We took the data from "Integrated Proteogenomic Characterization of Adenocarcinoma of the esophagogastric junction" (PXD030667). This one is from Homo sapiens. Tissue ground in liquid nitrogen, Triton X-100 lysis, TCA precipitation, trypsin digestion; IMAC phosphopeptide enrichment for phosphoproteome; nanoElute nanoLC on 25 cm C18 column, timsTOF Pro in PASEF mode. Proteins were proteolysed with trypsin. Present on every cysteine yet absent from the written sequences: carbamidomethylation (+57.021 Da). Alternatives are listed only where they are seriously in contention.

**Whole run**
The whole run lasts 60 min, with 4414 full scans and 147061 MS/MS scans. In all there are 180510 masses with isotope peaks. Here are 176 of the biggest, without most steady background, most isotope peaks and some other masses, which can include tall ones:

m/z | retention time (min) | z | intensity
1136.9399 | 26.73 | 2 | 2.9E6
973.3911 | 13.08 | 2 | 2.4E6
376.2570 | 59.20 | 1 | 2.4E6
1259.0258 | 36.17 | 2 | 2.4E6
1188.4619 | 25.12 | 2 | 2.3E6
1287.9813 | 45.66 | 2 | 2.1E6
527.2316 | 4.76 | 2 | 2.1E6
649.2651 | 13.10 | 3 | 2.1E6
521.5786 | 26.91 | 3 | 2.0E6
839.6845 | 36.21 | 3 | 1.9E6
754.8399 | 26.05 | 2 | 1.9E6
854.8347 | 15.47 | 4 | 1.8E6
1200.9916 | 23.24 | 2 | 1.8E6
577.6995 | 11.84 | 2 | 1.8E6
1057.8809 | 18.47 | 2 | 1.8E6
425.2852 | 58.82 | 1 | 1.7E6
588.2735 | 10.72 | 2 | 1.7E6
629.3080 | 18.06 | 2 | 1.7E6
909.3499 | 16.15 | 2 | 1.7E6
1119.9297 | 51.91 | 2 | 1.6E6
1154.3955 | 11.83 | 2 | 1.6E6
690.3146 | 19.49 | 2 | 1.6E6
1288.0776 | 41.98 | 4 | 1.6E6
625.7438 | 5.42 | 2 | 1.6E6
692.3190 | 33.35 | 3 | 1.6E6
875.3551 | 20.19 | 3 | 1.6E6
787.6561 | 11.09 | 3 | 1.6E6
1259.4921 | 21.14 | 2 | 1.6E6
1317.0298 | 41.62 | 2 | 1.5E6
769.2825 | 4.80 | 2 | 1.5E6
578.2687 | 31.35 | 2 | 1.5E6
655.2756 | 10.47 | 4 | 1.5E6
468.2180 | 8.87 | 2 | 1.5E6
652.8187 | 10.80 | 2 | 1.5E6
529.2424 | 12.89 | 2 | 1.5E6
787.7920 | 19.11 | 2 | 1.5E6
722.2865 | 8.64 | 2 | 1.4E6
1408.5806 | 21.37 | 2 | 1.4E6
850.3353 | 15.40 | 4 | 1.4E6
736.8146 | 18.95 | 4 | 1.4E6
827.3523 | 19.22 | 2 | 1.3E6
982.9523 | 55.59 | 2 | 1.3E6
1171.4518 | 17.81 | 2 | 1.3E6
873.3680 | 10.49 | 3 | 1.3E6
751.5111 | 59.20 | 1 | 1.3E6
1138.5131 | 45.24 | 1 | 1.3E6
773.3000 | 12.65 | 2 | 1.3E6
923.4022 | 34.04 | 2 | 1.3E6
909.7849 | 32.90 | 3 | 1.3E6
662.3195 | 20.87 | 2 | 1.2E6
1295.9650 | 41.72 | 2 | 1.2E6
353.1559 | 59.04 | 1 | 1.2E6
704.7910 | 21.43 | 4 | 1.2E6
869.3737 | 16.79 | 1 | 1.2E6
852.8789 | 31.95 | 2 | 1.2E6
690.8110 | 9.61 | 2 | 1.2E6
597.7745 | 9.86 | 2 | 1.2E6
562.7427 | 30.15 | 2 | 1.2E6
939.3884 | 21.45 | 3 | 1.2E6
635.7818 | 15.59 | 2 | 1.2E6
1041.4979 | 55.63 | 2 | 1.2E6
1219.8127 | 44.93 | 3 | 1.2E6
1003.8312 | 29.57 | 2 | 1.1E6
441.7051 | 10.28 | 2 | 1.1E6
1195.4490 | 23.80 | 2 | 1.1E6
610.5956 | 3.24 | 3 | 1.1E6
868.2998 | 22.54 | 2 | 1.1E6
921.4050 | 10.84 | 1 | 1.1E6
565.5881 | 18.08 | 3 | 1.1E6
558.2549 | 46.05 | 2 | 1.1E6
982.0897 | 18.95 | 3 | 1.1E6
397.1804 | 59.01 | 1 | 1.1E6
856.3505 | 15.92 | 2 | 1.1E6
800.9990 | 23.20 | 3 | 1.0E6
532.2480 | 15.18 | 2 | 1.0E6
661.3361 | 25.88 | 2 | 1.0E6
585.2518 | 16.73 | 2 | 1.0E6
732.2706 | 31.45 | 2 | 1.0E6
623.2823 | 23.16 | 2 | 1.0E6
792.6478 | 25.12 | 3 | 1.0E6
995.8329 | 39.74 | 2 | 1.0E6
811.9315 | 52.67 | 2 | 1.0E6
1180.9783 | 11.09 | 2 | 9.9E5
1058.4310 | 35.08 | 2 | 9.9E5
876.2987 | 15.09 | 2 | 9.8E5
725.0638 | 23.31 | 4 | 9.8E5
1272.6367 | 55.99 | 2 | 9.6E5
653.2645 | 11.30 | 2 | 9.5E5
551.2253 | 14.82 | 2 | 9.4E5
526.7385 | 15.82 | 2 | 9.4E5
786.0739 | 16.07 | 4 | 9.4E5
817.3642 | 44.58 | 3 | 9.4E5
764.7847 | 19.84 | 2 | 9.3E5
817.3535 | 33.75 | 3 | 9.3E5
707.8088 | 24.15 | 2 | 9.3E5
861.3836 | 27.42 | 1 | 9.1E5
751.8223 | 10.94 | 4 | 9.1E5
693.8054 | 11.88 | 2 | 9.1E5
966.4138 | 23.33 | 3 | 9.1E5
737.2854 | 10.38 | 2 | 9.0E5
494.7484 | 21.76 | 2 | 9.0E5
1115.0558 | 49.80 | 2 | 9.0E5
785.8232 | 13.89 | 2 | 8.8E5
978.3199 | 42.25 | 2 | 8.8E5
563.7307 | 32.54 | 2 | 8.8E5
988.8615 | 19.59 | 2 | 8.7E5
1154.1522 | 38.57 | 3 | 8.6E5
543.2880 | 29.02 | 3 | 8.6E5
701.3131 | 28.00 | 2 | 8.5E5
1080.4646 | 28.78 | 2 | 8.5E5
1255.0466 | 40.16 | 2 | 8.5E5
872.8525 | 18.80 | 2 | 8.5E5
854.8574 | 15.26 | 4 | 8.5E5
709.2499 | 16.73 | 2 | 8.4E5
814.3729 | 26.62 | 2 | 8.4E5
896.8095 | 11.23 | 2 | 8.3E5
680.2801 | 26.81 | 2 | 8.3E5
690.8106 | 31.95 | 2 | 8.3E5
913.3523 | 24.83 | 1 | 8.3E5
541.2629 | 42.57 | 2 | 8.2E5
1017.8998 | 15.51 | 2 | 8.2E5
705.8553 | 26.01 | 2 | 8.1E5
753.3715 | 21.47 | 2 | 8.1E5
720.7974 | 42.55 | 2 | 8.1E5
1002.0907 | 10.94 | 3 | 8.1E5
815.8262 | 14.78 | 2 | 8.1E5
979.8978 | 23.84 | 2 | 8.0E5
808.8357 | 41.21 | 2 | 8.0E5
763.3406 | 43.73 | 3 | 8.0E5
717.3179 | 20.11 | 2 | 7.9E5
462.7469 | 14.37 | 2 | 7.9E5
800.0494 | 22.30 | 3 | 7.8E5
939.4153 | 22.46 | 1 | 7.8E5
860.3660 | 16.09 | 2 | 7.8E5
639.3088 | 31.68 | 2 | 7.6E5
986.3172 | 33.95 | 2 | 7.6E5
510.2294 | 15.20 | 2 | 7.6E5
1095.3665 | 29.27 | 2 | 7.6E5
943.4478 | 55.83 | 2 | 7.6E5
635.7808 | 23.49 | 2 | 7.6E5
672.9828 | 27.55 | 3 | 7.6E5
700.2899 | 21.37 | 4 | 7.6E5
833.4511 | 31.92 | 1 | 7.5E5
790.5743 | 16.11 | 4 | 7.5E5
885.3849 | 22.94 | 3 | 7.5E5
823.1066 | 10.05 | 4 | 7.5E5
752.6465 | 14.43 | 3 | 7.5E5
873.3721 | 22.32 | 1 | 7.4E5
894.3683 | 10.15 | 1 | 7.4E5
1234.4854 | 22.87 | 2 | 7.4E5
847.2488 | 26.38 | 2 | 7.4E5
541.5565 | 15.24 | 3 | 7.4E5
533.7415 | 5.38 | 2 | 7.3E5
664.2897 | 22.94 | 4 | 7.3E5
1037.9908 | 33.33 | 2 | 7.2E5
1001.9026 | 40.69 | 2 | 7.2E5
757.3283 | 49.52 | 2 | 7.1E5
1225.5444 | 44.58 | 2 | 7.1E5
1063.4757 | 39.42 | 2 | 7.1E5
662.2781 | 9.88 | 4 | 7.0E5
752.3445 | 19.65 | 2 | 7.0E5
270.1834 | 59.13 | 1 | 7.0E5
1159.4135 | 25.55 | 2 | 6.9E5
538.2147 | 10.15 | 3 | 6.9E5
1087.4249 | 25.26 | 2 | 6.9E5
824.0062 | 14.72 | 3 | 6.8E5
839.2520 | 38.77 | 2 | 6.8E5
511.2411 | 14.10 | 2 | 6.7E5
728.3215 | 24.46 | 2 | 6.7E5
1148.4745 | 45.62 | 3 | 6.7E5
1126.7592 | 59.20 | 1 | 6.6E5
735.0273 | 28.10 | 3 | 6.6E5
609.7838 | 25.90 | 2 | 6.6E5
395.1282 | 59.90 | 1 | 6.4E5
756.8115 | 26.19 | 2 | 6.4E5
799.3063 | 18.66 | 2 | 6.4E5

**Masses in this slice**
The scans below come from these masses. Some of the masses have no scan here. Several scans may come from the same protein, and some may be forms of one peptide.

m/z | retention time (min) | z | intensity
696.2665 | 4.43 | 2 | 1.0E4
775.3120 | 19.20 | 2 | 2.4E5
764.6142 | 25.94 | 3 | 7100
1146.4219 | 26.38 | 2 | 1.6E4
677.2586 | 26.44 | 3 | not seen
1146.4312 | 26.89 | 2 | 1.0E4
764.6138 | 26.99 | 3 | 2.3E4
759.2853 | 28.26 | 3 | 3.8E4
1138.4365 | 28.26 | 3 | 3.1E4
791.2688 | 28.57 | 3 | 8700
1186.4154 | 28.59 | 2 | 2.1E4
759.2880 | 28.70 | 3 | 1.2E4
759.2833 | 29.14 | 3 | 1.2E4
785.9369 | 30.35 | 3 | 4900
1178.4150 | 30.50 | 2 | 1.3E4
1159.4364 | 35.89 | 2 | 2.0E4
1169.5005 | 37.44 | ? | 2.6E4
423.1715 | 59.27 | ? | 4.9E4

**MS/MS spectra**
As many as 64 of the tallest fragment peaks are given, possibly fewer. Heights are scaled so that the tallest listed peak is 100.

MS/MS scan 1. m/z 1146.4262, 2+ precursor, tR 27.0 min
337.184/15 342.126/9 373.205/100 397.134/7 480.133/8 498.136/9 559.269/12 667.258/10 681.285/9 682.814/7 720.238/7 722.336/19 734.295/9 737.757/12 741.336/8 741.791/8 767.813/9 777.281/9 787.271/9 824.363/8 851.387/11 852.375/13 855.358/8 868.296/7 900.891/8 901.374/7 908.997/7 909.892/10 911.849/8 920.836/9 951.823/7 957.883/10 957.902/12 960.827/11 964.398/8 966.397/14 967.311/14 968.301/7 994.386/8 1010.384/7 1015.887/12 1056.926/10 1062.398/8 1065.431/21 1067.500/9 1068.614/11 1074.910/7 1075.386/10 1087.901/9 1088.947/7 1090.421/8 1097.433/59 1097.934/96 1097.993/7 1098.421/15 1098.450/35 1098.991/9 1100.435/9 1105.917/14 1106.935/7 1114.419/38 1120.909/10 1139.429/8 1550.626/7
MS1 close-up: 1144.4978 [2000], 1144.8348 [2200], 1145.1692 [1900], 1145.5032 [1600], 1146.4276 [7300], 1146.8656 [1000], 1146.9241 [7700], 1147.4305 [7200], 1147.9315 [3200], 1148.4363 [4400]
Peak identities: y3+ at 373.205, y5+ at 559.269, y12-H3PO4++ at 682.814, y6+ at 722.336, y7+ at 851.387, y16++ at 957.883, y17-H3PO4++ at 966.397, b8+ at 967.311, precursor-H3PO4++ at 1097.433, precursor-H3PO4++ M+1 at 1097.934, precursor-CH4SO++ at 1114.419
Top candidate: M[Oxidation]DDDSYSHHS[Phospho]GLEYADPEK (0.90)

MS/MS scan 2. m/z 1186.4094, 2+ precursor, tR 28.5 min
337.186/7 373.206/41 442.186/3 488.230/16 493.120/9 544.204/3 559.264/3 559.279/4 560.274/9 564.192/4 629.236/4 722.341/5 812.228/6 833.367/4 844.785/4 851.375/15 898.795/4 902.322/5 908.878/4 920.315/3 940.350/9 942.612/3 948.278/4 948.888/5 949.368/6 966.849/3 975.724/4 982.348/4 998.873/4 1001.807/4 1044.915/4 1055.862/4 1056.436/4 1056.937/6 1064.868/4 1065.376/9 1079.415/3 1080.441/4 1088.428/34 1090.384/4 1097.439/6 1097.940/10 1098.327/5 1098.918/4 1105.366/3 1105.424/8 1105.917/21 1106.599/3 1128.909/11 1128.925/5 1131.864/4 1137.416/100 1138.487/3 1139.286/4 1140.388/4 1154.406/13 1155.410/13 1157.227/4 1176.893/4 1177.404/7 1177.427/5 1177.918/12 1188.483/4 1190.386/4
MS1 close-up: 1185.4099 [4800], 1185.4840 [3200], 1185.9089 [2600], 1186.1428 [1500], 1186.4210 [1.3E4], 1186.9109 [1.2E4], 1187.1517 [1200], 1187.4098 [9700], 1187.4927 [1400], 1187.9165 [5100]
Peak identities: y3+ at 373.206, y4+ at 488.230, b4+ at 493.120, y5+ at 559.279, y6+ at 722.341, b7-H3PO4+ at 812.228, y7-H2O+ at 833.367, y7+ at 851.375, y15++ at 940.350, y16-H3PO4++ at 948.888, precursor-H3PO4++ at 1137.416, precursor-CH4SO++ at 1154.406, precursor-H2O++ at 1177.404, precursor-NH3++ at 1177.918, y10+ at 1188.483
Top candidate: M[Oxidation]DDDSYS[Phospho]HHS[Phospho]GLEYADPEK (0.45) / M[Oxidation]DDDS[Phospho]YSHHS[Phospho]GLEYADPEK (0.40) / M[Oxidation]DDDSY[Phospho]SHHS[Phospho]GLEYADPEK (0.10)
Positional isomers that this scan does not fully resolve.

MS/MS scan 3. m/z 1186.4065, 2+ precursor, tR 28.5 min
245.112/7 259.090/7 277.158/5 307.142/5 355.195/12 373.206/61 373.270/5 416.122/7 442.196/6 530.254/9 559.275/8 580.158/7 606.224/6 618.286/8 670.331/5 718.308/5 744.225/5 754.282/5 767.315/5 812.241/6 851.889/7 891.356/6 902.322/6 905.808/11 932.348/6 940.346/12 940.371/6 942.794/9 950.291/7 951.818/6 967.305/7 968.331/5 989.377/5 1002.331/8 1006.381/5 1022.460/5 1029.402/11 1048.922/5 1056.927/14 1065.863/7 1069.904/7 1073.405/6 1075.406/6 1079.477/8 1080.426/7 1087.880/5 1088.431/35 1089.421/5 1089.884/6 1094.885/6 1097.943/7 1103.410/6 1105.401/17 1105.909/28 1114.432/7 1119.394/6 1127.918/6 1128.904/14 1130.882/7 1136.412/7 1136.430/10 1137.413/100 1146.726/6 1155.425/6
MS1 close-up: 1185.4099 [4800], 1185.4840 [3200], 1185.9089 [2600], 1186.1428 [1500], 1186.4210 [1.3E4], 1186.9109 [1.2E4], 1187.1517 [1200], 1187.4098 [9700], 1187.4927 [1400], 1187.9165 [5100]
Peak identities: y3-H2O+ at 355.195, y3+ at 373.206, y5+ at 559.275, b5+ at 580.158, b7-H2O+ at 812.241, y15-H3PO4++ at 891.356, y15++ at 940.346, b15++ at 942.794, b8+ at 967.305, y17-H3PO4++ at 1006.381, precursor-H3PO4++ at 1137.413
Top candidate: M[Oxidation]DDDSYSHHS[Phospho]GLEY[Phospho]ADPEK (0.40) / M[Oxidation]DDDSYS[Phospho]HHS[Phospho]GLEYADPEK (0.25) / M[Oxidation]DDDSY[Phospho]SHHS[Phospho]GLEYADPEK (0.05) / M[Oxidation]DDDSYS[Phospho]HHSGLEY[Phospho]ADPEK (0.05)
Positional isomers that this scan does not fully resolve.

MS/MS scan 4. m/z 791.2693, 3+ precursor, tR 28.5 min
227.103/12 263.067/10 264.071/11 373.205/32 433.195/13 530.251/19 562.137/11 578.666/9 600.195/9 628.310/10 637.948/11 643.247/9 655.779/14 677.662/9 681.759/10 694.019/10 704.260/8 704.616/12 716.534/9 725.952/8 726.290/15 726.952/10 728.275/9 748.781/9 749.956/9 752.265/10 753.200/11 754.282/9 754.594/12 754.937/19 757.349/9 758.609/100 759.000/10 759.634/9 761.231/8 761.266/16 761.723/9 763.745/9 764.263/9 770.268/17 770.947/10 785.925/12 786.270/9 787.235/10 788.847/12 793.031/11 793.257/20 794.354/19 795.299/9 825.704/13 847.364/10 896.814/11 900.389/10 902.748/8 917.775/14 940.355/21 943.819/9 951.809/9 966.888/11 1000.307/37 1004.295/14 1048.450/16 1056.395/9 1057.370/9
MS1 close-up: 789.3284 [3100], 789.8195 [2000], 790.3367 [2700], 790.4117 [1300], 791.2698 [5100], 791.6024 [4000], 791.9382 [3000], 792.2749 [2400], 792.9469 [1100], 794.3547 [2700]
Peak identities: b2+ at 263.067, y3+ at 373.205, b5-H2O+ at 562.137, precursor-H3PO4+++ at 758.609, y15++ at 940.355, b16++ at 1000.307
Top candidate: M[Oxidation]DDDSYSHHS[Phospho]GLEY[Phospho]ADPEK (0.15) / M[Oxidation]DDDSYS[Phospho]HHS[Phospho]GLEYADPEK (0.10) / M[Oxidation]DDDSY[Phospho]SHHSGLEY[Phospho]ADPEK (0.10) / M[Oxidation]DDDS[Phospho]YSHHS[Phospho]GLEYADPEK (0.10)
Positional isomers that this scan does not fully resolve.

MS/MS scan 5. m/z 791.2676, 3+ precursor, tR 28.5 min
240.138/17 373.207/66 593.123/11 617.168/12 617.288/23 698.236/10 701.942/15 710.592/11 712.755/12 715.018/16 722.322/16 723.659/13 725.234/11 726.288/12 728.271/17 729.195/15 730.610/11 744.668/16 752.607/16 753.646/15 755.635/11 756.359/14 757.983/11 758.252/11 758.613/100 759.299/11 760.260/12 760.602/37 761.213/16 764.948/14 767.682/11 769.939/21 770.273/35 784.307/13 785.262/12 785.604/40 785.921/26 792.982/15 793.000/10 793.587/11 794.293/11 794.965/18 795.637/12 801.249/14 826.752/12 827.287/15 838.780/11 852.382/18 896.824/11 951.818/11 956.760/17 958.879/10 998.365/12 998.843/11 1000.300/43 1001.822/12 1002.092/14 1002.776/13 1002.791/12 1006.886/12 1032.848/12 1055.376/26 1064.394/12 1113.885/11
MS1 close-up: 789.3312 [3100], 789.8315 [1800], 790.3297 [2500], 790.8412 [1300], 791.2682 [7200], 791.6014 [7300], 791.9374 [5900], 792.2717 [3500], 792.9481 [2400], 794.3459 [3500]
Peak identities: y3+ at 373.207, y6+ at 722.322, precursor-H3PO4+++ at 758.613, b12++ at 761.213, precursor-CH4SO+++ at 769.939, precursor-CH4SO+++ M+1 at 770.273, precursor-H2O+++ at 785.262, precursor-NH3+++ at 785.604, y14++ at 896.824, b16++ at 1000.300, y17++ at 1055.376
Top candidate: M[Oxidation]DDDSYS[Phospho]HHS[Phospho]GLEYADPEK (0.50) / M[Oxidation]DDDSY[Phospho]SHHS[Phospho]GLEYADPEK (0.20) / M[Oxidation]DDDS[Phospho]YSHHS[Phospho]GLEYADPEK (0.10)
Positional isomers that this scan does not fully resolve.

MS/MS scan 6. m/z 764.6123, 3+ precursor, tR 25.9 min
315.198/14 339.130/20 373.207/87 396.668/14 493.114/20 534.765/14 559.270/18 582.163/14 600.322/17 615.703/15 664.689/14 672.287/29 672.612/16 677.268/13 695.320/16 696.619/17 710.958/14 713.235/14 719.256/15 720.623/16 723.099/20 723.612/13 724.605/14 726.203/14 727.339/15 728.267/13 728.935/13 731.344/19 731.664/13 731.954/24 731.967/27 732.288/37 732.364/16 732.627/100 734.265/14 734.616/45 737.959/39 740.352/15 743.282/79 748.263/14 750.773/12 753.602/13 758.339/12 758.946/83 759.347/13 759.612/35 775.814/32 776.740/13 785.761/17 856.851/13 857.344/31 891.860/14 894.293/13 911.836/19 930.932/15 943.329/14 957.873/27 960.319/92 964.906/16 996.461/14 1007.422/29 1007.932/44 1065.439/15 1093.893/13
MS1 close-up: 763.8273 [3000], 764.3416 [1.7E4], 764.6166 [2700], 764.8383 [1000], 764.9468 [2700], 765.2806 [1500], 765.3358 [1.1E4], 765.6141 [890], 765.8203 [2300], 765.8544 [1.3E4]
Peak identities: y3+ at 373.207, b4+ at 493.114, y5+ at 559.270, b11++ at 664.689, precursor-H3PO4+++ at 731.967, precursor-CH4SO+++ at 743.282, precursor-NH3+++ at 758.946, b13-H2O++ at 776.740, b13++ at 785.761, y14++ at 856.851, y15-NH3++ at 891.860, y16++ at 957.873, b16++ at 960.319
Top candidate: M[Oxidation]DDDSY[Phospho]SHHSGLEYADPEK (0.40) / M[Oxidation]DDDSYSHHS[Phospho]GLEYADPEK (0.35) / M[Oxidation]DDDSYS[Phospho]HHSGLEYADPEK (0.05) / M[Oxidation]DDDSYSHHSGLEY[Phospho]ADPEK (0.05)
Positional isomers that this scan does not fully resolve.

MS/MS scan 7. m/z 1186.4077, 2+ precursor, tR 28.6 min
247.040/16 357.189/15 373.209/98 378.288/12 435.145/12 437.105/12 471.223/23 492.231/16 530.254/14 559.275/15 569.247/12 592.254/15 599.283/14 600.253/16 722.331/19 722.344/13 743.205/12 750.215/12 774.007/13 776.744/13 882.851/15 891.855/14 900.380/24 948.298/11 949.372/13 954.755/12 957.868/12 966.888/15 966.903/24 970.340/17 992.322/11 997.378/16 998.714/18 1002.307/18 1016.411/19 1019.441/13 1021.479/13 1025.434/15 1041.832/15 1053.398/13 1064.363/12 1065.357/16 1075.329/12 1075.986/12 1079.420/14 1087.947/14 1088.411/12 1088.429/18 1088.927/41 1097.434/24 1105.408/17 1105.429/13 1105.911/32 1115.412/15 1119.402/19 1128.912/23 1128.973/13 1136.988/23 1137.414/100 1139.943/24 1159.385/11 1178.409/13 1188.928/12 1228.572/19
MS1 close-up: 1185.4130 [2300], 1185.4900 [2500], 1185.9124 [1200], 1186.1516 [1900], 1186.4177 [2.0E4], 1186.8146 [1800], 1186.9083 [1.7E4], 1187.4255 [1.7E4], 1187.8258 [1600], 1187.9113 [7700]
Relative to scan 1, the neutral mass is about 79.96 Da heavier. Recurring here: scan 1's y3+, y5+ and y6+.
Peak identities: y3+ at 373.209, y5+ at 559.275, y6+ at 722.331, b6+ at 743.205, b13-H3PO4++ at 776.744, y9+ at 1021.479, b18-H3PO4++ at 1064.363, precursor-H3PO4++ at 1137.414
Top candidate: M[Oxidation]DDDSYS[Phospho]HHS[Phospho]GLEYADPEK (0.60) / M[Oxidation]DDDSY[Phospho]SHHS[Phospho]GLEYADPEK (0.10) / M[Oxidation]DDDS[Phospho]YSHHS[Phospho]GLEYADPEK (0.10) / M[Oxidation]DDDSY[Phospho]S[Phospho]HHSGLEYADPEK (0.05)
Positional isomers that this scan does not fully resolve.

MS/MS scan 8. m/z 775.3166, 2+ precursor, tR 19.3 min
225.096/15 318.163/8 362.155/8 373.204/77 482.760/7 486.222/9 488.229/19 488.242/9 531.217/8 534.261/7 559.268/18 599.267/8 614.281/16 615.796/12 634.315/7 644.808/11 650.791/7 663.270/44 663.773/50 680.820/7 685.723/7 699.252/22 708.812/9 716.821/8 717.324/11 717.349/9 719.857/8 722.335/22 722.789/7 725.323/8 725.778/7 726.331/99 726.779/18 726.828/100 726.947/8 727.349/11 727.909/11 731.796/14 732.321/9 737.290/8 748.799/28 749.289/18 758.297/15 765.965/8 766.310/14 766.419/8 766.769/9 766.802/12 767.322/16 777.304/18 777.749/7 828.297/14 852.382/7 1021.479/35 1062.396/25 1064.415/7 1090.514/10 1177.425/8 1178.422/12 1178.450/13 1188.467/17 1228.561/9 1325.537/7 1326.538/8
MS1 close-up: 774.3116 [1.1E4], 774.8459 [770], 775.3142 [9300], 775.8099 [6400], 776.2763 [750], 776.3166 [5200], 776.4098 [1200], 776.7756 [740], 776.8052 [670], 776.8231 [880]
Compared with scan 1, the neutral mass is about 742.22 Da lighter. Recurring here: that scan's y3+, y5+ and y6+. Moved by the same mass: that scan's b8+ to 225.096 (b2+ here).
Peak identities: b2+ at 225.096, b3+ at 362.155, y3+ at 373.204, y4+ at 488.229, y5+ at 559.268, y11-H3PO4++ at 614.281, y11++ at 663.270, y11++ M+1 at 663.773, b6+ at 699.252, y6+ at 722.335, y12-H2O++ at 722.789, precursor-H3PO4++ at 726.331, precursor-H3PO4++ M+1 at 726.828, y12++ at 731.796, precursor-H2O++ at 766.310, precursor-NH3++ at 766.802, b7+ at 828.297, y9+ at 1021.479, b9+ at 1062.396, y10-H3PO4+ at 1090.514, b10+ at 1177.425, b10+ M+1 at 1178.422, y10+ at 1188.467, y11+ at 1325.537, y11+ M+1 at 1326.538
Top candidate: SHHS[Phospho]GLEYADPEK (0.99)

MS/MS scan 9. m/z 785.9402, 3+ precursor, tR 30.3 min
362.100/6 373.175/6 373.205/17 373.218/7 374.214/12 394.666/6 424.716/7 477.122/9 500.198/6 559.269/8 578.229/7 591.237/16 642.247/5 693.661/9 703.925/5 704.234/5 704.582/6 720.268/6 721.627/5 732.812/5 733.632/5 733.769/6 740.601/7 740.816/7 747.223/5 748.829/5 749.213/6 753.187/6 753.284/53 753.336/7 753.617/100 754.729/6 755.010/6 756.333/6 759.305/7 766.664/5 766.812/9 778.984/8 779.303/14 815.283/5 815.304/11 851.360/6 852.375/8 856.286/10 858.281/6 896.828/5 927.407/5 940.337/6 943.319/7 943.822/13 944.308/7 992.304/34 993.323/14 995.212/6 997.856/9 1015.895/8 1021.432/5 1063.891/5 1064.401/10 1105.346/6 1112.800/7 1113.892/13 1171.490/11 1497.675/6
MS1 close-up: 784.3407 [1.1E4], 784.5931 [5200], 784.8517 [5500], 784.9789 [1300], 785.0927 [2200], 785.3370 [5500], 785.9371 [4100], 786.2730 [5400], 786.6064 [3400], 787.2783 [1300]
Peak identities: b3+ at 362.100, y3+ at 373.205, b4+ at 477.122, y5+ at 559.269, b12-H3PO4++ at 704.234, precursor-H3PO4+++ at 753.284, precursor-H3PO4+++ M+1 at 753.617, y13++ at 815.304, y14++ at 896.828, y15++ at 940.337, b16-H3PO4++ at 943.319, b16-H3PO4++ M+1 at 943.822, b16++ at 992.304, y16++ at 997.856, y18-H3PO4++ at 1063.891, y18-H3PO4++ M+1 at 1064.401, b18++ at 1105.346
Top candidate: MDDDSYS[Phospho]HHS[Phospho]GLEYADPEK (0.75) / MDDDSY[Phospho]SHHS[Phospho]GLEYADPEK (0.10)
Positional isomers that this scan does not fully resolve.

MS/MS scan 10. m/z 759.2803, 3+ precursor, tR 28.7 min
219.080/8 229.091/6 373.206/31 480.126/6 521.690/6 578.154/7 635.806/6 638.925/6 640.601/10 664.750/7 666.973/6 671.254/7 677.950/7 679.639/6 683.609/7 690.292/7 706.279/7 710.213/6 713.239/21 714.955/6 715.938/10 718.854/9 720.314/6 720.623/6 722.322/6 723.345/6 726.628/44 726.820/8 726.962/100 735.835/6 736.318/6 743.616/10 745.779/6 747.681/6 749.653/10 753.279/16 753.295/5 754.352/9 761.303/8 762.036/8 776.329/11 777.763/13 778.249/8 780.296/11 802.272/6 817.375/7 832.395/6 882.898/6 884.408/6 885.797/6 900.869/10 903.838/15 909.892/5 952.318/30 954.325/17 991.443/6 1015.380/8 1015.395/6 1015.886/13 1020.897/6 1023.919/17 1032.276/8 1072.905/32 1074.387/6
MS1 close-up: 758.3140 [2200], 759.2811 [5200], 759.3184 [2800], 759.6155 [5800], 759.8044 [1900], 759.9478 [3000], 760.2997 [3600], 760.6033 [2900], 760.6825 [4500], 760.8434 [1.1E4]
Peak identities: a2+ at 219.080, y3+ at 373.206, b12++ at 713.239, y6+ at 722.322, precursor-H3PO4+++ at 726.628, precursor-H3PO4+++ M+1 at 726.962, precursor-H2O+++ at 753.279, b13++ at 777.763, b15-H2O++ at 885.797, b16++ at 952.318, y17++ at 1015.395, y18-H3PO4++ at 1023.919, y18++ at 1072.905
Top candidate: MDDDSYSHHS[Phospho]GLEYADPEK (0.45) / MDDDSY[Phospho]SHHSGLEYADPEK (0.20) / MDDDSYS[Phospho]HHSGLEYADPEK (0.15) / MDDDS[Phospho]YSHHSGLEYADPEK (0.10)
Positional isomers that this scan does not fully resolve.

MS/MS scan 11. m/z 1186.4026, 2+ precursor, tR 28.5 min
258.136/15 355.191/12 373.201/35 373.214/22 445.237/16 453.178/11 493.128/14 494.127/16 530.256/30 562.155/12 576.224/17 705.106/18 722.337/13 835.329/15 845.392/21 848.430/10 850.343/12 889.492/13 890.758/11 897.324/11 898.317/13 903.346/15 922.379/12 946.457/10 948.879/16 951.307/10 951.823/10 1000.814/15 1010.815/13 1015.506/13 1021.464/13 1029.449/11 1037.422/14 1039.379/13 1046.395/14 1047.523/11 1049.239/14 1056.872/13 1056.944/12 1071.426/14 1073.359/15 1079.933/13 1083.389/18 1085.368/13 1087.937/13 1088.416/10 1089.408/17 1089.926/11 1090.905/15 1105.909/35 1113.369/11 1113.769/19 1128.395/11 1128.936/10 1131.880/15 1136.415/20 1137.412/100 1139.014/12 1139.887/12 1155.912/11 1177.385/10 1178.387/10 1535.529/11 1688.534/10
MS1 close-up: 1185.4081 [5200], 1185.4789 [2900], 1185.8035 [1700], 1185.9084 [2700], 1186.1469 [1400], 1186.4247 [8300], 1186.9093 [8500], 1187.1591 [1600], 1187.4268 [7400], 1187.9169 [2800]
Peak identities: y3-H2O+ at 355.191, y3+ at 373.214, b4+ at 493.128, b5-H2O+ at 562.155, y6+ at 722.337, y8-H2O+ at 946.457, y16-H3PO4++ at 948.879, b16-H3PO4++ at 951.307, y9+ at 1021.464, y17-H2O++ at 1046.395, b18++ at 1113.369, precursor-H3PO4++ at 1137.412, precursor-H2O++ at 1177.385
Top candidate: M[Oxidation]DDDSYS[Phospho]HHS[Phospho]GLEYADPEK (0.30) / M[Oxidation]DDDS[Phospho]YSHHS[Phospho]GLEYADPEK (0.25) / M[Oxidation]DDDSY[Phospho]SHHS[Phospho]GLEYADPEK (0.10) / M[Oxidation]DDDS[Phospho]YS[Phospho]HHSGLEYADPEK (0.10)
Positional isomers that this scan does not fully resolve.

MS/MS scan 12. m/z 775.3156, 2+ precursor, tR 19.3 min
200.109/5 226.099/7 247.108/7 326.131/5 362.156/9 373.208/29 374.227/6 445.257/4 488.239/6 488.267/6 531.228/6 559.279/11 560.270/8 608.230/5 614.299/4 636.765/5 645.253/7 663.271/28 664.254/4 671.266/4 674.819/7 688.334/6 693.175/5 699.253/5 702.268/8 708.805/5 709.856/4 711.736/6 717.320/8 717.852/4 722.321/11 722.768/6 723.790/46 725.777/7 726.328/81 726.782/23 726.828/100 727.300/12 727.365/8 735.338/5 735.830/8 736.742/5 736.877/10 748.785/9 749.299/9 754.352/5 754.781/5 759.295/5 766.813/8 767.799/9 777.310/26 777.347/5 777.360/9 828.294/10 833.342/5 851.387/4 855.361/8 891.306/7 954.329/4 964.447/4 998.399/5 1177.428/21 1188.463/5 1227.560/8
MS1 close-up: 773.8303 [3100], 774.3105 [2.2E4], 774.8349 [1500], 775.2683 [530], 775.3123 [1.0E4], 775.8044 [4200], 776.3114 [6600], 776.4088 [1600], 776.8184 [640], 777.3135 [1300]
Same precursor as scan 8 and at about the same time. The peaks in common include scan 8's b6+, b7+, b10+, y3+, y4+, y5+, y10+ and y11++.
Peak identities: b3+ at 362.156, y3+ at 373.208, y4+ at 488.239, y5+ at 559.279, y11++ at 663.271, a6+ at 671.266, b6+ at 699.253, b12++ at 702.268, precursor-H3PO4++ at 726.328, precursor-H3PO4++ M+1 at 726.828, precursor-NH3++ at 766.813, b7+ at 828.294, y7+ at 851.387, y8+ at 964.447, b10+ at 1177.428, y10+ at 1188.463, y11-H3PO4+ at 1227.560
Top candidate: SHHS[Phospho]GLEYADPEK (0.98)

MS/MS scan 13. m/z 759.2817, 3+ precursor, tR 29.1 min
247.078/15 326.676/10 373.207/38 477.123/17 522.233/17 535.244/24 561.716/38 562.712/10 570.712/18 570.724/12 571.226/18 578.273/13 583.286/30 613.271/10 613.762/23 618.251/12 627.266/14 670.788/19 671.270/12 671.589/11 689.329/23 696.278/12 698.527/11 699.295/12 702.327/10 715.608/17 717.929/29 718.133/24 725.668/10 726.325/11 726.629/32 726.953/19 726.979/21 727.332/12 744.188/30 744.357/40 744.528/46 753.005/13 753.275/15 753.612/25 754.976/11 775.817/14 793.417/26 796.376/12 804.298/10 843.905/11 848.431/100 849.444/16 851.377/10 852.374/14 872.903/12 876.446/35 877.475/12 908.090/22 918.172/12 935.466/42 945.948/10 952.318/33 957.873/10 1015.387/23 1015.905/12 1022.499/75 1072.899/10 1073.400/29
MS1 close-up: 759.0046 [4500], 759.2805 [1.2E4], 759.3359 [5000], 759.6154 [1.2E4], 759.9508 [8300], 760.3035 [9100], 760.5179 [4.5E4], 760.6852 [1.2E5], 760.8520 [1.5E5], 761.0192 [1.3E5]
Relative to scan 1, the neutral mass is about 16.01 Da lighter. The peaks in common include that scan's y3+, y7+ and y16++.
Peak identities: b2+ at 247.078, y3+ at 373.207, b4+ at 477.123, y13-H3PO4++ at 726.325, precursor-H3PO4+++ at 726.629, precursor-H2O+++ at 753.275, precursor-NH3+++ at 753.612, y7+ at 851.377, b16++ at 952.318, y16++ at 957.873, y17++ at 1015.387, y18++ at 1072.899
Top candidate: MDDDSYSHHS[Phospho]GLEYADPEK (0.65) / MDDDSYS[Phospho]HHSGLEYADPEK (0.15) / MDDDSY[Phospho]SHHSGLEYADPEK (0.05)
Positional isomers that this scan does not fully resolve.

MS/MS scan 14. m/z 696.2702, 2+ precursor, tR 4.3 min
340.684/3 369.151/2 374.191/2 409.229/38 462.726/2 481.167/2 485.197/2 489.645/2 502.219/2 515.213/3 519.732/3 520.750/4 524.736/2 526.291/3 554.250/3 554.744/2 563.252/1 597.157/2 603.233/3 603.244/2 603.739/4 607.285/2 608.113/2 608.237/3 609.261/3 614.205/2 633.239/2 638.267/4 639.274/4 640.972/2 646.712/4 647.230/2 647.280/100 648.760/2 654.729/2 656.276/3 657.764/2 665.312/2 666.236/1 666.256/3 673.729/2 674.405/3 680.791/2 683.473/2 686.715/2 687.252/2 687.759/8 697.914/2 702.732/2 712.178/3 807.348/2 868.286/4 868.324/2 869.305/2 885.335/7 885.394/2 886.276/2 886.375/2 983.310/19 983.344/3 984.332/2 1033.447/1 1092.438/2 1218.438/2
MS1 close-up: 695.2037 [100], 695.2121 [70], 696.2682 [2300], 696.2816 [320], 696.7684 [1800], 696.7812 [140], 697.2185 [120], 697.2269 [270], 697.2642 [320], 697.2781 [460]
Peak identities: y5++ at 340.684, y3+ at 409.229, y8++ at 519.732, y9-H3PO4++ at 554.250, b5+ at 597.157, y9++ at 603.244, b6-H3PO4+ at 614.205, precursor-H3PO4++ at 647.280, precursor-H2O++ at 687.252, precursor-NH3++ at 687.759, b6+ at 712.178, b7+ at 868.286, b8-H3PO4+ at 885.335, b8+ at 983.310
Top candidate: ADS[Phospho]DQDRDPHR (0.98)

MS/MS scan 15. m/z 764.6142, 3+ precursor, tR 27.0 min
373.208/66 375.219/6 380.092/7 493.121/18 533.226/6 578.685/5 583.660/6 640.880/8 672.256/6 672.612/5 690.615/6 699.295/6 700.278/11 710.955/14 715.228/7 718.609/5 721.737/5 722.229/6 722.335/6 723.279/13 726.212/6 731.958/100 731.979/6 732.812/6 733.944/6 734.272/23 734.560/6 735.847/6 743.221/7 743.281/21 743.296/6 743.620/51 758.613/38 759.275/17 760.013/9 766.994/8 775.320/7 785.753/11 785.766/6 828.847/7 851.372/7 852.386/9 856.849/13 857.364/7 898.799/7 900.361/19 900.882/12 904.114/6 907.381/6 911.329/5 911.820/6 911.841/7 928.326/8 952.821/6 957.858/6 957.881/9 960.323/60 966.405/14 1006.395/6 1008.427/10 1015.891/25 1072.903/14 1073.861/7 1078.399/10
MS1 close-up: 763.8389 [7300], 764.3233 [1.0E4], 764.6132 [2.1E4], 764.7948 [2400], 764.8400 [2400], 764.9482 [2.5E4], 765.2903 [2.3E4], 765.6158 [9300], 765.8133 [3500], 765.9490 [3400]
The same neutral mass as scan 1, in a different charge state and at about the same time. Shared peaks include scan 1's y3+, y6+, y7+ and y16++.
Peak identities: y3+ at 373.208, b4+ at 493.121, b12-H3PO4++ at 672.256, a6+ at 715.228, y6+ at 722.335, y12-NH3++ at 723.279, precursor-H3PO4+++ at 731.958, b6+ at 743.221, precursor-CH4SO+++ at 743.281, precursor-CH4SO+++ M+1 at 743.620, precursor-H2O+++ at 758.613, y13++ at 775.320, b13++ at 785.766, y7+ at 851.372, y14++ at 856.849, y15++ at 900.361, b16-H3PO4++ at 911.329, y16++ at 957.881, b16++ at 960.323, y17-H3PO4++ at 966.405, y17-H2O++ at 1006.395, y18++ at 1072.903
Top candidate: M[Oxidation]DDDSYSHHS[Phospho]GLEYADPEK (0.75) / M[Oxidation]DDDSYS[Phospho]HHSGLEYADPEK (0.20)
Positional isomers that this scan does not fully resolve.

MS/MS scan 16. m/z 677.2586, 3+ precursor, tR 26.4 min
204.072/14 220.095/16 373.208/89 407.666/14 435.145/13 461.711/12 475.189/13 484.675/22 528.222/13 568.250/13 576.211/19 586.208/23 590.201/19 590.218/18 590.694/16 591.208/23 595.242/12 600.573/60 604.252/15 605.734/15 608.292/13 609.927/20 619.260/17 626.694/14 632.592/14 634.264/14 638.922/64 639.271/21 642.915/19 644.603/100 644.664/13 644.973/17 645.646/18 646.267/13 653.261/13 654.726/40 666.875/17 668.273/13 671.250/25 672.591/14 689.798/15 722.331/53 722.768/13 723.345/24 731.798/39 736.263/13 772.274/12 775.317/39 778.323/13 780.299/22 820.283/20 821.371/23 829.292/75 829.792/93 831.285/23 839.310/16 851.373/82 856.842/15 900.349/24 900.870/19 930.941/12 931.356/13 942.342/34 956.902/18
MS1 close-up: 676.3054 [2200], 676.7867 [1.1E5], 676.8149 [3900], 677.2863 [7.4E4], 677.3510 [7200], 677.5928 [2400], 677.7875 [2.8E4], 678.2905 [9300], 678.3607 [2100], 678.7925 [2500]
Compared with scan 8, the neutral mass is about 480.14 Da heavier. The peaks in common include scan 8's y3+, y6+ and y12++.
Peak identities: y3+ at 373.208, int. SYSH at 475.189, b9-H3PO4++ at 484.675, b10++ at 590.201, y15+++ at 600.573, b11-H3PO4++ at 605.734, y16+++ at 638.922, precursor-H3PO4+++ at 644.603, b11++ at 654.726, precursor-H2O+++ at 671.250, y6+ at 722.331, y12++ at 731.798, b12++ at 736.263, y13++ at 775.317, b14-H3PO4++ at 780.299, b14-H2O++ at 820.283, b14++ at 829.292, b14++ M+1 at 829.792, y7+ at 851.373, y14++ at 856.842, y15++ at 900.349, b16++ at 942.342
Top candidate: DDSYSHHS[Phospho]GLEYADPEK (0.95) / DDSYS[Phospho]HHSGLEYADPEK (0.05)
Positional isomers that this scan does not fully resolve.

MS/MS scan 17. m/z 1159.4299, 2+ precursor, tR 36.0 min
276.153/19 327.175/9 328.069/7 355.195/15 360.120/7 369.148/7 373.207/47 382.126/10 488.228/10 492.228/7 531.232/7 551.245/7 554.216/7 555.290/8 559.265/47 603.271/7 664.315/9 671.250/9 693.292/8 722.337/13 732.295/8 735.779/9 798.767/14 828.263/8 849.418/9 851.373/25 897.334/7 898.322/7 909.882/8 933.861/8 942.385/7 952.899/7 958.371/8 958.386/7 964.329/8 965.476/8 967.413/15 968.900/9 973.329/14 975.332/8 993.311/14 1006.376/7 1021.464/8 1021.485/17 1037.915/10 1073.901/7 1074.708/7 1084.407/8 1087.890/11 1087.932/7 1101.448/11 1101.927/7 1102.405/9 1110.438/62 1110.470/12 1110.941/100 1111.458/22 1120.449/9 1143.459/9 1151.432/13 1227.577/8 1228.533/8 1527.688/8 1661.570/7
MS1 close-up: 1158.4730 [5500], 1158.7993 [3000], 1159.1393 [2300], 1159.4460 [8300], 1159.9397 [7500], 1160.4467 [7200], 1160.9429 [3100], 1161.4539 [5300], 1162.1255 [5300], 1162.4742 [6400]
Against scan 1, the neutral mass is about 26.01 Da heavier. The peaks in common include scan 1's y3+, y5+, y6+ and y7+. Shifted by that mass: that scan's b8+ to 993.311.
Peak identities: y2+ at 276.153, y3-H2O+ at 355.195, y3+ at 373.207, y4+ at 488.228, y5+ at 559.265, y6+ at 722.337, b13++ at 798.767, y7+ at 851.373, b16-H2O++ at 964.329, b16++ at 973.329, b8-H2O+ at 975.332, b8+ at 993.311, y17-H2O++ at 1006.376, y9+ at 1021.485, precursor-H3PO4++ at 1110.438, precursor-H3PO4++ M+1 at 1110.941, y11-H3PO4+ at 1227.577
Top candidate: [Acetyl]-MDDDSYSHHS[Phospho]GLEYADPEK (0.85)

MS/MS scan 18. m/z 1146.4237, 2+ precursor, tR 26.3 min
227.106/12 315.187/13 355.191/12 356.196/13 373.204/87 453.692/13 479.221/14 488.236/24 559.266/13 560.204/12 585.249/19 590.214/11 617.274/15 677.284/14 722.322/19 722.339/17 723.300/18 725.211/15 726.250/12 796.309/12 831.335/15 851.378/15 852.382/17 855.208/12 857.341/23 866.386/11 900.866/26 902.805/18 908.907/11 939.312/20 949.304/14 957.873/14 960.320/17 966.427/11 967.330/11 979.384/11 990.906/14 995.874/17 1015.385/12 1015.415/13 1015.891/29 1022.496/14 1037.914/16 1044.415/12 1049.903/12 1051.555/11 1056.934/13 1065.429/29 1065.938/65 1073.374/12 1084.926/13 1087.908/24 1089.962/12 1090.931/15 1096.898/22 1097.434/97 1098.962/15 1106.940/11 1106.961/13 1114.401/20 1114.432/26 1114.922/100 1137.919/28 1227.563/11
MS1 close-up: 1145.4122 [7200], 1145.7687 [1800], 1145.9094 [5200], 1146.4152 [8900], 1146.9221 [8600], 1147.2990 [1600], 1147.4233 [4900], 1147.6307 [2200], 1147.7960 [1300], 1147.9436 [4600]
Same precursor as scan 1. Shared peaks include that scan's y3+, y5+, y6+, y7+ and y16++.
Peak identities: y3-H2O+ at 355.191, y3+ at 373.204, y4+ at 488.236, y5+ at 559.266, y6+ at 722.339, y12-NH3++ at 723.300, b6-H2O+ at 725.211, y7+ at 851.378, y7+ M+1 at 852.382, b15++ at 902.805, y16-H3PO4++ at 908.907, b8-H2O+ at 949.304, y16++ at 957.873, b16++ at 960.320, y17++ at 1015.385, b18++ at 1073.374, precursor-H3PO4++ at 1097.434, precursor-NH3++ at 1137.919, y11-H3PO4+ at 1227.563
Top candidate: M[Oxidation]DDDSYSHHS[Phospho]GLEYADPEK (0.65) / M[Oxidation]DDDSYS[Phospho]HHSGLEYADPEK (0.20) / M[Oxidation]DDDS[Phospho]YSHHSGLEYADPEK (0.05)
Positional isomers that this scan does not fully resolve.

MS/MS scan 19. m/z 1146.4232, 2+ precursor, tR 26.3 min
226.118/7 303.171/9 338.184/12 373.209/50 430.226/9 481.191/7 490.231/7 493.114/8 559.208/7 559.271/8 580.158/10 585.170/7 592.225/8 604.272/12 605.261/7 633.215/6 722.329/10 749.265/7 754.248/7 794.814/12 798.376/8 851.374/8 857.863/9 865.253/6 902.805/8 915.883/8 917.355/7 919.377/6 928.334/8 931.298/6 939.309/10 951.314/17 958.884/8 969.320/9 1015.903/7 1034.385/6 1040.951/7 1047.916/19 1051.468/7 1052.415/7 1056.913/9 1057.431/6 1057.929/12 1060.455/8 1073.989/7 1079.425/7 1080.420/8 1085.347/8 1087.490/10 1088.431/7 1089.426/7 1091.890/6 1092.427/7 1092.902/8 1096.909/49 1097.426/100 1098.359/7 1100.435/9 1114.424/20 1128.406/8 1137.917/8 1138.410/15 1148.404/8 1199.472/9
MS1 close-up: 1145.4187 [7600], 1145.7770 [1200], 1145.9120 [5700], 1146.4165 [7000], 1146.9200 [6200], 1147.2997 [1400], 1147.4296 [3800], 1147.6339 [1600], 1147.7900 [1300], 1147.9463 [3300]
Peak identities: y3+ at 373.209, b4+ at 493.114, y5+ at 559.271, b5+ at 580.158, y6+ at 722.329, y7+ at 851.374, b15++ at 902.805, b16-H2O++ at 951.314, precursor-H3PO4++ at 1097.426, precursor-CH4SO++ at 1114.424, precursor-NH3++ at 1137.917, precursor-NH3++ M+1 at 1138.410
Top candidate: M[Oxidation]DDDSYSHHS[Phospho]GLEYADPEK (0.45) / M[Oxidation]DDDSYS[Phospho]HHSGLEYADPEK (0.20) / M[Oxidation]DDDSY[Phospho]SHHSGLEYADPEK (0.20)
Positional isomers that this scan does not fully resolve.

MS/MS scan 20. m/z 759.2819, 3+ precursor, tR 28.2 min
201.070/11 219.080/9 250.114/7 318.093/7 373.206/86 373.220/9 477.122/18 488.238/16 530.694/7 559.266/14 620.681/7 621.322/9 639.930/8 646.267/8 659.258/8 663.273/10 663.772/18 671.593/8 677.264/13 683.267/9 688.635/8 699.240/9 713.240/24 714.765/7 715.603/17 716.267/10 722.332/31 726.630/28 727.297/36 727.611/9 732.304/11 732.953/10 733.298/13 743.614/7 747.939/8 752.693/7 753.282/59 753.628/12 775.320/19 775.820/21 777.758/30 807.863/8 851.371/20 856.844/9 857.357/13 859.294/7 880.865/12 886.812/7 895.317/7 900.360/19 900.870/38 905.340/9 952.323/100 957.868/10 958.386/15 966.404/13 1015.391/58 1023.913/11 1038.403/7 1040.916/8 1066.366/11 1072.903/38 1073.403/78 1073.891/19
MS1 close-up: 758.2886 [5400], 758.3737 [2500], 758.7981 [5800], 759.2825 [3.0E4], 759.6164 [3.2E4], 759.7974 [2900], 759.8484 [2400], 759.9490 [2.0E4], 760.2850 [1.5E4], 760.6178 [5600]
Against scan 1, this peptide measures about 16.01 Da lighter. The peaks in common include scan 1's y3+, y5+, y6+, y7+ and y16++.
Peak identities: a2+ at 219.080, int. DDS at 318.093, y3+ at 373.206, b4+ at 477.122, y4+ at 488.238, y5+ at 559.266, y11++ at 663.273, y17+++ at 677.264, b12++ at 713.240, y18+++ at 715.603, y6+ at 722.332, precursor-H3PO4+++ at 726.630, precursor-H2O+++ at 753.282, y13++ at 775.320, y13++ M+1 at 775.820, b13++ at 777.758, y14-H3PO4++ at 807.863, y7+ at 851.371, y14++ at 856.844, b14++ at 859.294, y15++ at 900.360, b16++ at 952.323, y16++ at 957.868, y17-H3PO4++ at 966.404, y17++ at 1015.391, y18-H3PO4++ at 1023.913, y18++ at 1072.903, y18++ M+1 at 1073.403
Top candidate: MDDDSYSHHS[Phospho]GLEYADPEK (0.85) / MDDDSYS[Phospho]HHSGLEYADPEK (0.10)
Positional isomers that this scan does not fully resolve.

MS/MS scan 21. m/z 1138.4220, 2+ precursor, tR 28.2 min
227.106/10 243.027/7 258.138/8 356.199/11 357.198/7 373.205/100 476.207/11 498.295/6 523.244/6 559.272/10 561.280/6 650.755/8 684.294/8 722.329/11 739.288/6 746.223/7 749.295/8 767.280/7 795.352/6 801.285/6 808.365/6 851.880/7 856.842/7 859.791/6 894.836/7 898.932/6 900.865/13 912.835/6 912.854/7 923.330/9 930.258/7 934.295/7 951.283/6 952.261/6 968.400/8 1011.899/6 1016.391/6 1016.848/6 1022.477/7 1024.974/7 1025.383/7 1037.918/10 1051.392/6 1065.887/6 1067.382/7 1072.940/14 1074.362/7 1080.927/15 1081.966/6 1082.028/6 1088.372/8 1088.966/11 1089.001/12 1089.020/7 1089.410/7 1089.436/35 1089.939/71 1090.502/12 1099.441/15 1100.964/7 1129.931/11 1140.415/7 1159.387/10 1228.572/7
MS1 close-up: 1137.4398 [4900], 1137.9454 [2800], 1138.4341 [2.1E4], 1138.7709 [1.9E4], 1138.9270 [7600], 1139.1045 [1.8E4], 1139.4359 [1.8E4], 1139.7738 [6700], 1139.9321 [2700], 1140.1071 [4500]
Same neutral mass as scan 20, at another charge and at about the same time. The peaks in common include that scan's y3+, y5+, y6+ and y14++.
Peak identities: y2-H2O+ at 258.138, y3+ at 373.205, y5+ at 559.272, y6+ at 722.329, y14++ at 856.842, b18-H3PO4++ at 1016.391, b9+ at 1088.372, precursor-H3PO4++ at 1089.436, precursor-H3PO4++ M+1 at 1089.939, y10-H3PO4+ at 1090.502
Top candidate: MDDDSYSHHS[Phospho]GLEYADPEK (0.85)

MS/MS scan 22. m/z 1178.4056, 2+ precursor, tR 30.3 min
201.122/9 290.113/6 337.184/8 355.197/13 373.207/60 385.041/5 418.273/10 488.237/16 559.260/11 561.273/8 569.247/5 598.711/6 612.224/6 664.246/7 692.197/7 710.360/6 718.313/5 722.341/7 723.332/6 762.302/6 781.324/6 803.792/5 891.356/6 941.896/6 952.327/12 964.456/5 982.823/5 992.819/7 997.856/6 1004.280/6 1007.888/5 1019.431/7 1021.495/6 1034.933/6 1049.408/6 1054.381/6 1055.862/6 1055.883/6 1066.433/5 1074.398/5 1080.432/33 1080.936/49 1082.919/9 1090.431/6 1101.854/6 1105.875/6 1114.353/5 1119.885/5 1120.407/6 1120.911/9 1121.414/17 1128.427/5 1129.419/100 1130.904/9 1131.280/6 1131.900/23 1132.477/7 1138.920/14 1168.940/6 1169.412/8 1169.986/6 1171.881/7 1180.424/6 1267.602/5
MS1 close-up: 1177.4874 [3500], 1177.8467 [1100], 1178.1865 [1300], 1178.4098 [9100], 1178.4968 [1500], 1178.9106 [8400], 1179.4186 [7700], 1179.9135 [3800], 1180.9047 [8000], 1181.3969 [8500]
Peak identities: y3-H2O+ at 355.197, y3+ at 373.207, y4+ at 488.237, y6+ at 722.341, y15-H3PO4++ at 891.356, y8+ at 964.456, y16++ at 997.856, y9+ at 1021.495, precursor-H3PO4++ at 1129.419, precursor-H2O++ at 1169.412
Top candidate: MDDDSYS[Phospho]HHS[Phospho]GLEYADPEK (0.25) / MDDDSY[Phospho]SHHS[Phospho]GLEYADPEK (0.20) / MDDDS[Phospho]YSHHS[Phospho]GLEYADPEK (0.15) / MDDDSY[Phospho]S[Phospho]HHSGLEYADPEK (0.10)
Positional isomers that this scan does not fully resolve.

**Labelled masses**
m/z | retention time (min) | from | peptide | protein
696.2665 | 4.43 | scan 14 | ADS[Phospho]DQDRDPHR | CAV2
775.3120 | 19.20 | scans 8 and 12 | SHHS[Phospho]GLEYADPEK | CAV2
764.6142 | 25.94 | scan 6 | M[Oxidation]DDDSY[Phospho]SHHSGLEYADPEK (site uncertain) | CAV2
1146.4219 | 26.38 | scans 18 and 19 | M[Oxidation]DDDSYSHHS[Phospho]GLEYADPEK (site uncertain) | CAV2
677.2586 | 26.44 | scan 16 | DDSYSHHS[Phospho]GLEYADPEK (site uncertain) | CAV2
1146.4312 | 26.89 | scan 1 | M[Oxidation]DDDSYSHHS[Phospho]GLEYADPEK | CAV2
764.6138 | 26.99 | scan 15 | M[Oxidation]DDDSYSHHS[Phospho]GLEYADPEK (site uncertain) | CAV2
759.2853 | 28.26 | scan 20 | MDDDSYSHHS[Phospho]GLEYADPEK (site uncertain) | CAV2
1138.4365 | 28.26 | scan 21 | MDDDSYSHHS[Phospho]GLEYADPEK | CAV2
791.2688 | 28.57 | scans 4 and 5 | M[Oxidation]DDDSYS[Phospho]HHS[Phospho]GLEYADPEK (uncertain) | CAV2, if the peptide is right
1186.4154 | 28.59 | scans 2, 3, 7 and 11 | M[Oxidation]DDDSYS[Phospho]HHS[Phospho]GLEYADPEK (site uncertain) | CAV2
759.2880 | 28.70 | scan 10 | MDDDSYSHHS[Phospho]GLEYADPEK (site uncertain) | CAV2
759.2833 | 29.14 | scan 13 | MDDDSYSHHS[Phospho]GLEYADPEK (site uncertain) | CAV2
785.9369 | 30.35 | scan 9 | MDDDSYS[Phospho]HHS[Phospho]GLEYADPEK (site uncertain) | CAV2
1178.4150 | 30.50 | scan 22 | MDDDSYS[Phospho]HHS[Phospho]GLEYADPEK (only a guess) | CAV2, if the peptide is right
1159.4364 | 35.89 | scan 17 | [Acetyl]-MDDDSYSHHS[Phospho]GLEYADPEK | CAV2
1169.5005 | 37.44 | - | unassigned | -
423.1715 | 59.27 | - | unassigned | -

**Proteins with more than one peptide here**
- Scans 1, 2, 6, 7, 8, 9, 10, 12, 13, 14, 15, 16, 17, 18, 19, 20 and 21: 4 peptides of Caveolin-2 (CAV2, P51636). These scans cover residues 14-32 and 34-44 of its 162 residues. Scans 3, 4, 5, 11 and 22 may belong here too.